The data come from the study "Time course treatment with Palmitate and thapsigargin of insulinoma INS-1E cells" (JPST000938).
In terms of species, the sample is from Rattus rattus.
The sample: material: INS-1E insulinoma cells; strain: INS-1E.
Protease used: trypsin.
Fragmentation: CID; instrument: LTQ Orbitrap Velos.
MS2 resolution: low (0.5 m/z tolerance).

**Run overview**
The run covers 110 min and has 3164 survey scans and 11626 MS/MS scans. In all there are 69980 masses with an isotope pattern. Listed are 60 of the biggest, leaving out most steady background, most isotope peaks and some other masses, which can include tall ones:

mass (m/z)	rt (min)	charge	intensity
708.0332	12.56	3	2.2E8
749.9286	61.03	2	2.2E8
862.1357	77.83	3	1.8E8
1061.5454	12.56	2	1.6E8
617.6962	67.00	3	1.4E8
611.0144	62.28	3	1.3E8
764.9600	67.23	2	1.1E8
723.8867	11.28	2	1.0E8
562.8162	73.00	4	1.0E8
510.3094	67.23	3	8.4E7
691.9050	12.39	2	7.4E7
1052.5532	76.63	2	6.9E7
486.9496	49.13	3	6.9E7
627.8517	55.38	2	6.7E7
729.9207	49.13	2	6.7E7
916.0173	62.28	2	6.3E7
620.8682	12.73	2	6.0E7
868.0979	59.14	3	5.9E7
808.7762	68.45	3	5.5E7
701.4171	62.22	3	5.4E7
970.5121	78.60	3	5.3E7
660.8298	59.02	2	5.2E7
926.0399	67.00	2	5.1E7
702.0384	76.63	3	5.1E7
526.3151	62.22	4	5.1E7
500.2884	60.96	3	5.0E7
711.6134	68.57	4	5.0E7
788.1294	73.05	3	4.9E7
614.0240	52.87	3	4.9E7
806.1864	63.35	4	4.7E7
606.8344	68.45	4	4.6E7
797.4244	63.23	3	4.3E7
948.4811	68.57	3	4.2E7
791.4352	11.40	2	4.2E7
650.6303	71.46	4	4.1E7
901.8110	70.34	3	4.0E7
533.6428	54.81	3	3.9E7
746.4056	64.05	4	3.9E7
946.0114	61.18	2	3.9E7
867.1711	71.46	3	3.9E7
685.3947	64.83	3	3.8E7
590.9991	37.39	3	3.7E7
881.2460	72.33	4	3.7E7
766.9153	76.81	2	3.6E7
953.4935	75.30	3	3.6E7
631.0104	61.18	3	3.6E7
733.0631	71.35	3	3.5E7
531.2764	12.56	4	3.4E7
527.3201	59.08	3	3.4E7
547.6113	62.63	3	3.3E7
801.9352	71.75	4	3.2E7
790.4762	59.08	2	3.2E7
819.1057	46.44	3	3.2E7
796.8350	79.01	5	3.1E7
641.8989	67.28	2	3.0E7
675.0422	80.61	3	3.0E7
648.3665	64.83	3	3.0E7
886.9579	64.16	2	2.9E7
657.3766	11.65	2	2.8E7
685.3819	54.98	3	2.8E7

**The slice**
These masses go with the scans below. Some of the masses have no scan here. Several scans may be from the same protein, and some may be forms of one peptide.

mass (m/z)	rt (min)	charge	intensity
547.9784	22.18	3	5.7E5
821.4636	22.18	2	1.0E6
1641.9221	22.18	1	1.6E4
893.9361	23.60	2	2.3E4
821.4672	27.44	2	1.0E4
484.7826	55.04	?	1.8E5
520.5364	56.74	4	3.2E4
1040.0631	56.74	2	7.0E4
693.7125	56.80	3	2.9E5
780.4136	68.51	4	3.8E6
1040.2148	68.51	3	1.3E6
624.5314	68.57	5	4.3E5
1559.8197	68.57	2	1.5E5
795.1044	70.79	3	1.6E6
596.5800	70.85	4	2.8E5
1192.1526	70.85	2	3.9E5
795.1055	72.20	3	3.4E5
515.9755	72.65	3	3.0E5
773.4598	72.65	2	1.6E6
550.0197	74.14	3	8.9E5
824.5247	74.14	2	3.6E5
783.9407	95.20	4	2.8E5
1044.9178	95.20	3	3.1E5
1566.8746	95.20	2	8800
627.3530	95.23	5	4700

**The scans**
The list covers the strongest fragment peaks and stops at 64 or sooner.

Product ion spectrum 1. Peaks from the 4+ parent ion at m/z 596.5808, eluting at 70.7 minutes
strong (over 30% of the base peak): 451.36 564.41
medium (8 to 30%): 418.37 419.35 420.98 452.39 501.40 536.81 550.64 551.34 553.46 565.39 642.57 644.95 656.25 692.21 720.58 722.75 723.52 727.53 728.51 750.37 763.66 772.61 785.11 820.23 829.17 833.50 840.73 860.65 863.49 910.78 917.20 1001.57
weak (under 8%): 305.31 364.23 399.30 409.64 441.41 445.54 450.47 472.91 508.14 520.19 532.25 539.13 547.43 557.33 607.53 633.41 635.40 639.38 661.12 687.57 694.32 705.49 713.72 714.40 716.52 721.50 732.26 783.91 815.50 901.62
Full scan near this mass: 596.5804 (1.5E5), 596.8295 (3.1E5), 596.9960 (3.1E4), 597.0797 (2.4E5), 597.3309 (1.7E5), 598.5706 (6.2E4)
Match: (itraq8)-LYSM(ox)EGVGTDAVIYLK(itraq8) 0.99
Source protein: Protein-serine/threonine kinase (Pdk3, A6IPZ9, Rattus norvegicus)
Identified fragments:
- b(1), 418.37
- y(4)(2+), 420.98
- y(1), 451.36
- y(1) isotope, 452.39
- y(2)-NH3, 547.43
- a(2), 553.46
- y(2), 564.41
- y(2) isotope, 565.39
- y(9)(2+), 642.57
- b(10)(2+), 687.57
- y(10)(2+), 692.21
- y(11)(2+), 720.58
- y(3), 727.53
- y(3) isotope, 728.51
- b(12)-H2O(2+), 763.66
- b(12)(2+), 772.61
- y(12)(2+), 785.11
- b(4), 815.50
- b(13)(2+), 829.17
- y(4), 840.73
- b(14)(2+), 910.78
- b(6), 1001.57

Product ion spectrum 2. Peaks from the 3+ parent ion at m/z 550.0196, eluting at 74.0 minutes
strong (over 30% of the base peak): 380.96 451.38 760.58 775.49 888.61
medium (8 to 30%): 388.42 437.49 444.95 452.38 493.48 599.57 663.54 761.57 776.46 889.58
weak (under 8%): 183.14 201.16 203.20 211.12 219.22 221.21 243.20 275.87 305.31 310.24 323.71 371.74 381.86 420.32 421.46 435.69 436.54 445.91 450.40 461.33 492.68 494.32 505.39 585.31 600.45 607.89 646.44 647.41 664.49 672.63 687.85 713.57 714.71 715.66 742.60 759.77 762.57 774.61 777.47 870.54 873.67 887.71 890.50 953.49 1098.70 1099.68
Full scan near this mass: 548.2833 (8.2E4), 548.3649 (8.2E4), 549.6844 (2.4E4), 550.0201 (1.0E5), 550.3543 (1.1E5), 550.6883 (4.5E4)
Match: (itraq8)-DLLELPIVK(itraq8) 0.99
Source protein: Nuclear pore complex protein Nup98-Nup96 (Nup98, P49793, Rattus norvegicus)
Identified fragments:
- y(2)(2+), 275.87
- y(4)(2+), 380.96
- b(4)(2+), 388.42
- b(1), 420.32
- b(1) isotope, 421.46
- y(5)(2+), 437.49
- b(5)(2+), 444.95
- y(1), 451.38
- y(1) isotope, 452.38
- b(6)(2+), 493.48
- b(8)(2+), 599.57
- b(3), 646.44
- b(3) isotope, 647.41
- y(3), 663.54
- y(3) isotope, 664.49
- y(4), 760.58
- y(4) isotope, 761.57
- b(4), 775.49
- b(4) isotope, 776.46
- b(5)-H2O, 870.54
- y(5), 873.67
- b(5), 888.61
- b(5) isotope, 889.58
- b(7), 1098.70
- b(7) isotope, 1099.68

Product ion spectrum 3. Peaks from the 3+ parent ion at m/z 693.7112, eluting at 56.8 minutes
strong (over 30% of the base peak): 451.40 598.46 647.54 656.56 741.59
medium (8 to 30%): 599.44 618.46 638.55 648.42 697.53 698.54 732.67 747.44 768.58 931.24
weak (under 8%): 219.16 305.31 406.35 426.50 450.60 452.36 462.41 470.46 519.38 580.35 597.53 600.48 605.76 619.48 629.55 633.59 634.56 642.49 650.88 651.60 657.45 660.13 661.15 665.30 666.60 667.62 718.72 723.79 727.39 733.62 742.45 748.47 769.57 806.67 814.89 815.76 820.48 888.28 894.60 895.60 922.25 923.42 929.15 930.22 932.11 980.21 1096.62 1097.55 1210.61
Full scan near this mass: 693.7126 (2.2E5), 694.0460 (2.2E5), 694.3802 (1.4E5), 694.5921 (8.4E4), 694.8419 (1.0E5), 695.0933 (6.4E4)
Match: (itraq8)-TLVEM(ox)SDNTAVFK(itraq8) 0.99
Source protein: Inhibitor of nuclear factor kappa-B kinase-interacting protein (Ikbip, Q5EAJ6, Rattus norvegicus)
Identified fragments:
- b(1), 406.35
- y(1), 451.40
- y(1) isotope, 452.36
- b(2), 519.38
- y(2), 598.46
- y(2) isotope, 599.44
- b(3), 618.46
- b(3) isotope, 619.48
- b(9)-H2O(2+), 647.54
- b(9)(2+), 656.56
- y(3), 697.53
- y(3) isotope, 698.54
- b(11)-H2O(2+), 732.67
- b(11)(2+), 741.59
- b(4), 747.44
- b(4) isotope, 748.47
- y(4), 768.58
- y(4) isotope, 769.57
- b(5), 894.60
- b(5) isotope, 895.60
- b(7), 1096.62
- b(7) isotope, 1097.55
- b(8), 1210.61

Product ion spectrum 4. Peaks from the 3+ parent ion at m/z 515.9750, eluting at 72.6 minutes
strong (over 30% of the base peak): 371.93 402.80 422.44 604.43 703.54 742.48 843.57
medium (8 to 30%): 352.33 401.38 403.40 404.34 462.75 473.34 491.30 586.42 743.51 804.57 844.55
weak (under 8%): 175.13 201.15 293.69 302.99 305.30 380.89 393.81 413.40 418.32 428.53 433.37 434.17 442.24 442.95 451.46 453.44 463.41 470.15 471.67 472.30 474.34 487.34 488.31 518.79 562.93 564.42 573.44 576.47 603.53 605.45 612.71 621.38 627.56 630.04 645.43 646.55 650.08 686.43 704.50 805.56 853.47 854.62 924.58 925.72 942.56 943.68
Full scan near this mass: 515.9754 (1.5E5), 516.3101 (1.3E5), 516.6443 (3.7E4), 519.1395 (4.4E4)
Match: (itraq8)-VSIVTPEDILR 0.99
Source protein: Ubiquitin carboxyl-terminal hydrolase (Usp14, Q5U2N2, Rattus norvegicus)
Identified fragments:
- y(1), 175.13
- b(4)(2+), 352.33
- y(6)(2+), 371.93
- y(3), 401.38
- b(5)(2+), 402.80
- y(7)(2+), 422.44
- b(6)(2+), 451.46
- y(8)-H2O(2+), 462.75
- b(2)-H2O, 473.34
- b(2)-H2O isotope, 474.34
- b(2), 491.30
- b(8)(2+), 573.44
- a(3), 576.47
- b(3)-H2O, 586.42
- b(3), 604.43
- b(3) isotope, 605.45
- b(9)(2+), 630.04
- y(5), 645.43
- y(5) isotope, 646.55
- b(4), 703.54
- b(4) isotope, 704.50
- y(6), 742.48
- y(6) isotope, 743.51
- b(5), 804.57
- b(5) isotope, 805.56
- y(7), 843.57
- y(7) isotope, 844.55
- y(8)-H2O, 924.58
- y(8)-H2O isotope, 925.72
- y(8), 942.56
- y(8) isotope, 943.68

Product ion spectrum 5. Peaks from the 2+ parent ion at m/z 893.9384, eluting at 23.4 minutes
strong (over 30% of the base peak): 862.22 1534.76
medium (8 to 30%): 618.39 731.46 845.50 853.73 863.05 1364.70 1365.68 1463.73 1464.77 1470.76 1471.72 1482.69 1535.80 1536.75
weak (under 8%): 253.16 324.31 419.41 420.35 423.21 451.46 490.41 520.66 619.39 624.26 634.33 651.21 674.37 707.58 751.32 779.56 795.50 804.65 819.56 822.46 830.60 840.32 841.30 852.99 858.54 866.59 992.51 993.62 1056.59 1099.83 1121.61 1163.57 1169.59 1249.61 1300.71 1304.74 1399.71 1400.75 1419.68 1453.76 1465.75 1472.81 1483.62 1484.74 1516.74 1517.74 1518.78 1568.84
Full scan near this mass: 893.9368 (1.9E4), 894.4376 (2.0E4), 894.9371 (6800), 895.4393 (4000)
Match: (itraq8)-NAQLNM(ox)EQDVAPH 0.99
Source protein: Nicotinamide phosphoribosyltransferase (Nampt, Q80Z29, Rattus norvegicus)
Identified fragments:
- y(2), 253.16
- y(3), 324.31
- b(1), 419.41
- y(4), 423.21
- b(2), 490.41
- b(3), 618.39
- b(3) isotope, 619.39
- b(4), 731.46
- y(7), 795.50
- b(5), 845.50
- b(6), 992.51
- b(6) isotope, 993.62
- y(9), 1056.59
- b(7), 1121.61
- y(10), 1169.59
- b(8), 1249.61
- b(9), 1364.70
- b(9) isotope, 1365.68
- b(10), 1463.73
- b(10) isotope, 1464.77
- b(11)-H2O, 1516.74
- b(11)-NH3, 1517.74
- b(11)-NH3 isotope, 1518.78
- b(11), 1534.76
- b(11) isotope, 1535.80

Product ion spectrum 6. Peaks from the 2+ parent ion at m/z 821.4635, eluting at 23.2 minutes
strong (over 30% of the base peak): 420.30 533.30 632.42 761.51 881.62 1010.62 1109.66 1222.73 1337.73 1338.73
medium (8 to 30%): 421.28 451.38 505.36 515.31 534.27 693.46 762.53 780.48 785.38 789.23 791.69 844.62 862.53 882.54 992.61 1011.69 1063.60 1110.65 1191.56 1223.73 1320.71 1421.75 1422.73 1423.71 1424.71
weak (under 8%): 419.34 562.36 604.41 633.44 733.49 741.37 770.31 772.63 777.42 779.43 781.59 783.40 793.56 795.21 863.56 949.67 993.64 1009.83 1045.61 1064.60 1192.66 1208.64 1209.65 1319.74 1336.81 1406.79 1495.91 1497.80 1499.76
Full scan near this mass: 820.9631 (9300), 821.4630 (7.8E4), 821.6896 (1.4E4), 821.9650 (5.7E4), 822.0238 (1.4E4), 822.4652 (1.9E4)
Match: (itraq8)-DIVETSNQK(itraq8) 0.99
Source protein: Cap-specific mRNA (nucleoside-2'-O-)-methyltransferase 1 (Cmtr1, Q5U2Z5, Rattus norvegicus)
Identified fragments:
- b(1), 420.30
- b(1) isotope, 421.28
- y(1), 451.38
- a(2), 505.36
- b(2)-H2O, 515.31
- b(2), 533.30
- b(2) isotope, 534.27
- y(2)-NH3, 562.36
- a(3), 604.41
- b(3), 632.42
- b(3) isotope, 633.44
- y(3), 693.46
- a(4), 733.49
- b(4), 761.51
- y(4), 780.48
- y(4) isotope, 781.59
- b(5), 862.53
- y(5), 881.62
- y(5) isotope, 882.54
- b(6), 949.67
- y(6)-H2O, 992.61
- y(6), 1010.62
- y(6) isotope, 1011.69
- b(7)-H2O, 1045.61
- b(7), 1063.60
- b(7) isotope, 1064.60
- y(7), 1109.66
- y(7) isotope, 1110.65
- b(8), 1191.56
- b(8) isotope, 1192.66
- y(8), 1222.73
- y(8) isotope, 1223.73

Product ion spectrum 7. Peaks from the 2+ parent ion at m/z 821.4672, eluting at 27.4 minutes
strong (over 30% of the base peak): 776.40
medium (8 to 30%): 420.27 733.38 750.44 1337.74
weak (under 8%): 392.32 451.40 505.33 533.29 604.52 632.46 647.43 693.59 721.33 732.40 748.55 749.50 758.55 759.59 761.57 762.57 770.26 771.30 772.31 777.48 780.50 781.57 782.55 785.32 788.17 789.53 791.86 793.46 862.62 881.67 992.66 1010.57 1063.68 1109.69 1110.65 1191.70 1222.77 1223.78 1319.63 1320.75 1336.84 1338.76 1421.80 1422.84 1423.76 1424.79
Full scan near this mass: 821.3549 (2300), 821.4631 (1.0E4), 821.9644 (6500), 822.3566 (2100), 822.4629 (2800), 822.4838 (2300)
The same precursor as scan 6, but 4 min later. The peaks in common include that scan's b(5), b(8), y(1), y(4), y(5), y(6), y(7) and y(8).
Match: (itraq8)-DIVETSNQK(itraq8) 0.99
Source protein: Cap-specific mRNA (nucleoside-2'-O-)-methyltransferase 1 (Cmtr1, Q5U2Z5, Rattus norvegicus)
Identified fragments:
- b(1), 420.27
- y(1), 451.40
- b(2), 533.29
- b(3), 632.46
- a(4), 733.38
- b(4), 761.57
- y(4), 780.50
- y(4) isotope, 781.57
- b(5), 862.62
- y(5), 881.67
- y(6), 1010.57
- y(7), 1109.69
- y(7) isotope, 1110.65
- b(8), 1191.70
- y(8), 1222.77
- y(8) isotope, 1223.78

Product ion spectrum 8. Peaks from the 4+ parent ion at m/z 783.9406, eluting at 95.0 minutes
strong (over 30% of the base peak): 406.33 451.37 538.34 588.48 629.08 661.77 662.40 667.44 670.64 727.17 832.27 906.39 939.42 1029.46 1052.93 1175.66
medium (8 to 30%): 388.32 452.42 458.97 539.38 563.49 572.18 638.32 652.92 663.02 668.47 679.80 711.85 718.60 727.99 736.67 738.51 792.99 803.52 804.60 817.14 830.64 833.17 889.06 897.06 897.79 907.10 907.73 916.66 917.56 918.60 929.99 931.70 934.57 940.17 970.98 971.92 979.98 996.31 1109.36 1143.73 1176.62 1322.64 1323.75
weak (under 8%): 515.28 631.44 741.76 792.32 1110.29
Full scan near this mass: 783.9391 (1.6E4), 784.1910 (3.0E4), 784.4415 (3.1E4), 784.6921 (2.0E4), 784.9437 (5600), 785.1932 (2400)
Match: (itraq8)-TPGDQILNLTILQVFPFTYESK(itraq8) 0.99
Source protein: Phospholipid-transporting ATPase (Atp9a, A0A8I6GI47, Rattus norvegicus)
Identified fragments:
- b(1), 406.33
- y(1), 451.37
- y(1) isotope, 452.42
- b(7)(2+), 515.28
- y(2), 538.34
- y(2) isotope, 539.38
- y(7)(2+), 588.48
- b(9)(2+), 629.08
- y(3), 667.44
- y(3) isotope, 668.47
- b(11)-H2O(2+), 727.17
- b(12)(2+), 792.32
- b(5), 803.52
- b(5) isotope, 804.60
- y(4), 830.64
- y(11)(2+), 832.27
- b(14)-H2O(2+), 897.06
- b(14)(2+), 906.39
- b(6), 916.66
- b(6) isotope, 917.56
- y(5), 931.70
- y(13)(2+), 939.42
- b(15)(2+), 979.98
- b(7), 1029.46
- y(15)(2+), 1052.93
- y(16)(2+), 1109.36
- b(8), 1143.73
- y(7), 1175.66
- y(7) isotope, 1176.62
- y(8), 1322.64
- y(8) isotope, 1323.75

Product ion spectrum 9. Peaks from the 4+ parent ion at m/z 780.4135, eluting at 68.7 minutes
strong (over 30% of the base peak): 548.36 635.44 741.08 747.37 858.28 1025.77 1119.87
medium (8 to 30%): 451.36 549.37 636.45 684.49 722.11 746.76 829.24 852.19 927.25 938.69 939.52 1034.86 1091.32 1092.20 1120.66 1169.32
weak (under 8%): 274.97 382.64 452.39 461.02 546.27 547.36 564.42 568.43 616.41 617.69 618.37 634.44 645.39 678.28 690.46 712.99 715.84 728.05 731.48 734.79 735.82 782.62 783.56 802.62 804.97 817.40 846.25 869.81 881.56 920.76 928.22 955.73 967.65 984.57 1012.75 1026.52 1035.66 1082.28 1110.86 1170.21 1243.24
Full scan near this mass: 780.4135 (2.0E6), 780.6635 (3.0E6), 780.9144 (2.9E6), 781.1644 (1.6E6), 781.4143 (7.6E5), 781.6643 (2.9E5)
Match: (itraq8)-EALLAEM(ox)GVAM(ox)REDGGTLGVFSPK(itraq8) 0.99
Source protein: Kinesin-like protein KIF1A (Kif1a, F1M4A4, Rattus norvegicus)
Identified fragments:
- y(1), 451.36
- y(1) isotope, 452.39
- y(2), 548.36
- y(2) isotope, 549.37
- y(3), 635.44
- y(3) isotope, 636.45
- b(4), 731.48
- y(4), 782.62
- y(4) isotope, 783.56
- b(5), 802.62
- b(12)(2+), 804.97
- y(5), 881.56
- b(14)(2+), 927.25
- y(6), 938.69
- y(6) isotope, 939.52
- b(15)(2+), 955.73
- b(17)-H2O(2+), 1025.77
- b(17)(2+), 1034.86
- b(18)(2+), 1091.32
- b(19)(2+), 1119.87
- b(20)(2+), 1169.32

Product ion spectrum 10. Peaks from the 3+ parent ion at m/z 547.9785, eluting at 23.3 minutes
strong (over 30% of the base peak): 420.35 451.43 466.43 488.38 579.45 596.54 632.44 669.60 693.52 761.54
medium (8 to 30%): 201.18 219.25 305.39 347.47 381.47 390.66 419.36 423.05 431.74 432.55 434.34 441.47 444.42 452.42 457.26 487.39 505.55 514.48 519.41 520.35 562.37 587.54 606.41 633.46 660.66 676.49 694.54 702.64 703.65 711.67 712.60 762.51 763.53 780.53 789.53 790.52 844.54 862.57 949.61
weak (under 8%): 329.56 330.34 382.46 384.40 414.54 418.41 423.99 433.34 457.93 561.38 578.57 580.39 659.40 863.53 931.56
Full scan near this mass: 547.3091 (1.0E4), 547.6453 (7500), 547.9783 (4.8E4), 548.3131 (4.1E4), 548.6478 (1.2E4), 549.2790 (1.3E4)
Same neutral mass as scan 6, at another charge and at about the same time. The peaks in common include that scan's b(1), b(3), b(4), b(5), b(6), y(1), y(3) and y(4).
Match: (itraq8)-DIVETSNQK(itraq8) 0.99
Source protein: Cap-specific mRNA (nucleoside-2'-O-)-methyltransferase 1 (Cmtr1, Q5U2Z5, Rattus norvegicus)
Identified fragments:
- y(3)(2+), 347.47
- b(4)(2+), 381.47
- b(1), 420.35
- b(5)-H2O(2+), 423.05
- b(5)(2+), 431.74
- y(1)-NH3, 434.34
- y(5)(2+), 441.47
- y(1), 451.43
- y(1) isotope, 452.42
- b(6)-H2O(2+), 466.43
- y(2)-H2O, 561.38
- y(2), 579.45
- y(2) isotope, 580.39
- b(8)-H2O(2+), 587.54
- b(8)(2+), 596.54
- b(3), 632.44
- b(3) isotope, 633.46
- y(3)-NH3, 676.49
- y(3), 693.52
- y(3) isotope, 694.54
- b(4), 761.54
- b(4) isotope, 762.51
- y(4), 780.53
- b(5)-H2O, 844.54
- b(5), 862.57
- b(6)-H2O, 931.56
- b(6), 949.61

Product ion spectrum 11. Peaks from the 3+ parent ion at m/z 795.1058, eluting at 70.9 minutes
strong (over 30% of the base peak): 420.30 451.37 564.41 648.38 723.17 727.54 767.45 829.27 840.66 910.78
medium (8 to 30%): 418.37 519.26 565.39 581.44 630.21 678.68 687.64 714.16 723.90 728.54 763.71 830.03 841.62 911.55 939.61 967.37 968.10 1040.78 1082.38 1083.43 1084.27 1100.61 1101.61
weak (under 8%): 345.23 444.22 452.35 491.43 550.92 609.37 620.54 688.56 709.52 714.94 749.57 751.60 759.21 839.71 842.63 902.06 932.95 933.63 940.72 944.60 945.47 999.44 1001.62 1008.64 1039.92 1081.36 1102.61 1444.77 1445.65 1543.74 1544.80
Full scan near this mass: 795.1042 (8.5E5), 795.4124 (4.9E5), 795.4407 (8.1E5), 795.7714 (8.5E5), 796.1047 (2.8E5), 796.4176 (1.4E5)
Same neutral mass as scan 1, in a different charge state and at about the same time. Recurring here: that scan's b(6), b(10)(2+), b(13)(2+), b(14)(2+), y(1), y(2), y(3) and y(4).
Match: (itraq8)-LYSM(ox)EGVGTDAVIYLK(itraq8) 0.99
Source protein: Protein-serine/threonine kinase (Pdk3, A6IPZ9, Rattus norvegicus)
Identified fragments:
- b(1), 418.37
- y(1), 451.37
- y(1) isotope, 452.35
- y(2), 564.41
- y(2) isotope, 565.39
- b(2), 581.44
- b(9)(2+), 630.21
- b(10)(2+), 687.64
- y(3)-H2O, 709.52
- b(11)-H2O(2+), 714.16
- b(11)(2+), 723.17
- y(3), 727.54
- y(3) isotope, 728.54
- b(12)-H2O(2+), 763.71
- b(13)(2+), 829.27
- y(4), 840.66
- y(4) isotope, 841.62
- b(14)(2+), 910.78
- y(5), 939.61
- y(5) isotope, 940.72
- b(5), 944.60
- b(15)(2+), 967.37
- b(6), 1001.62
- b(7), 1100.61
- b(7) isotope, 1101.61
- b(11), 1444.77
- b(11) isotope, 1445.65
- b(12), 1543.74
- b(12) isotope, 1544.80

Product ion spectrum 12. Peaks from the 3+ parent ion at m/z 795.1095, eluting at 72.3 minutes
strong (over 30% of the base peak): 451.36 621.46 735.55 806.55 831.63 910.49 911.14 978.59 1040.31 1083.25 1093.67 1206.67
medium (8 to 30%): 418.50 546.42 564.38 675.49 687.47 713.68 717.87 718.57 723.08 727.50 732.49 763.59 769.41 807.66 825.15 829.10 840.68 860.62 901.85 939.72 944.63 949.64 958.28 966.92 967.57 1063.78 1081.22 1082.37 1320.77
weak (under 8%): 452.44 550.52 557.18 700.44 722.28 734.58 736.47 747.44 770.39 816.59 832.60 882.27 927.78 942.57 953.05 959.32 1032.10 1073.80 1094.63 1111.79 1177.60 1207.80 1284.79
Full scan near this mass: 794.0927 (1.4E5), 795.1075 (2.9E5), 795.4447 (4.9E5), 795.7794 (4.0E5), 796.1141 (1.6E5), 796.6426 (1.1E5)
Same precursor as scan 11. The peaks in common include that scan's b(13)(2+), b(14)(2+), b(15)(2+), y(1), y(2), y(3), y(4) and y(5).
Match: (itraq8)-LYSM(ox)EGVGTDAVIYLK(itraq8) 0.90
Source protein: Protein-serine/threonine kinase (Pdk3, A6IPZ9, Rattus norvegicus)
Identified fragments:
- y(1), 451.36
- y(1) isotope, 452.44
- y(2)-H2O, 546.42
- y(2), 564.38
- b(10)(2+), 687.47
- b(11)(2+), 723.08
- y(3), 727.50
- b(12)-H2O(2+), 763.59
- b(13)(2+), 829.10
- y(4), 840.68
- b(14)(2+), 910.49
- y(5), 939.72
- b(5), 944.63
- b(15)-H2O(2+), 958.28
- b(15)(2+), 966.92

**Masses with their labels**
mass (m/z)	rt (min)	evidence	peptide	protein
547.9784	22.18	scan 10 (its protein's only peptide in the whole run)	(itraq8)-DIVETSNQK(itraq8)	Cmtr1 (rests on one peptide)
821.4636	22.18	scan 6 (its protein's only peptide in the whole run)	(itraq8)-DIVETSNQK(itraq8)	Cmtr1 (rests on one peptide)
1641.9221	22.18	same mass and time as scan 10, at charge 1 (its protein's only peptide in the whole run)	(itraq8)-DIVETSNQK(itraq8)	Cmtr1 (rests on one peptide)
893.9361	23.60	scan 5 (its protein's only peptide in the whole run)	(itraq8)-NAQLNM(ox)EQDVAPH	Nampt (rests on one peptide)
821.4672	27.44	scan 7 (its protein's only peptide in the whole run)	(itraq8)-DIVETSNQK(itraq8)	Cmtr1 (rests on one peptide)
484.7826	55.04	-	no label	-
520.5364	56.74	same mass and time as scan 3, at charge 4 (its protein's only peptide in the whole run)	(itraq8)-TLVEM(ox)SDNTAVFK(itraq8)	Ikbip (rests on one peptide)
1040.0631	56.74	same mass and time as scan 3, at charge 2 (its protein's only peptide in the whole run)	(itraq8)-TLVEM(ox)SDNTAVFK(itraq8)	Ikbip (rests on one peptide)
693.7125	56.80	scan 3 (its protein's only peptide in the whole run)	(itraq8)-TLVEM(ox)SDNTAVFK(itraq8)	Ikbip (rests on one peptide)
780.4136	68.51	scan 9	(itraq8)-EALLAEM(ox)GVAM(ox)REDGGTLGVFSPK(itraq8)	Kif1a
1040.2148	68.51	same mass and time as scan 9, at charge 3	(itraq8)-EALLAEM(ox)GVAM(ox)REDGGTLGVFSPK(itraq8)	Kif1a
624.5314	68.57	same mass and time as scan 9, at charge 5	(itraq8)-EALLAEM(ox)GVAM(ox)REDGGTLGVFSPK(itraq8)	Kif1a
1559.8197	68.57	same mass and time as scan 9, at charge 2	(itraq8)-EALLAEM(ox)GVAM(ox)REDGGTLGVFSPK(itraq8)	Kif1a
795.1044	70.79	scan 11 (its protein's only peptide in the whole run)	(itraq8)-LYSM(ox)EGVGTDAVIYLK(itraq8)	Pdk3 (rests on one peptide)
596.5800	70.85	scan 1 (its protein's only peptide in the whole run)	(itraq8)-LYSM(ox)EGVGTDAVIYLK(itraq8)	Pdk3 (rests on one peptide)
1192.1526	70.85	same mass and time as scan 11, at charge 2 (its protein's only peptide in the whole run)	(itraq8)-LYSM(ox)EGVGTDAVIYLK(itraq8)	Pdk3 (rests on one peptide)
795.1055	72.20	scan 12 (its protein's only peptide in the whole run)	(itraq8)-LYSM(ox)EGVGTDAVIYLK(itraq8)	Pdk3 (rests on one peptide)
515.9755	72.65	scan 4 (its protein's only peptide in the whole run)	(itraq8)-VSIVTPEDILR	Usp14 (rests on one peptide)
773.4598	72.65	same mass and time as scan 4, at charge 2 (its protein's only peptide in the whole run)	(itraq8)-VSIVTPEDILR	Usp14 (rests on one peptide)
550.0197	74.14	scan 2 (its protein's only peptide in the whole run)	(itraq8)-DLLELPIVK(itraq8)	Nup98 (rests on one peptide)
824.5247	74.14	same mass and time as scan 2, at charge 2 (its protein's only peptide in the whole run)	(itraq8)-DLLELPIVK(itraq8)	Nup98 (rests on one peptide)
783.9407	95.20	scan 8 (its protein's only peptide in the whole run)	(itraq8)-TPGDQILNLTILQVFPFTYESK(itraq8)	Atp9a (rests on one peptide)
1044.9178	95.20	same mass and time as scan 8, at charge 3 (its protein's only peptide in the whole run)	(itraq8)-TPGDQILNLTILQVFPFTYESK(itraq8)	Atp9a (rests on one peptide)
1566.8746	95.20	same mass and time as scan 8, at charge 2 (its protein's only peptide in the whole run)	(itraq8)-TPGDQILNLTILQVFPFTYESK(itraq8)	Atp9a (rests on one peptide)
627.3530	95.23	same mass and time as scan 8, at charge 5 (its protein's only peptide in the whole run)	(itraq8)-TPGDQILNLTILQVFPFTYESK(itraq8)	Atp9a (rests on one peptide)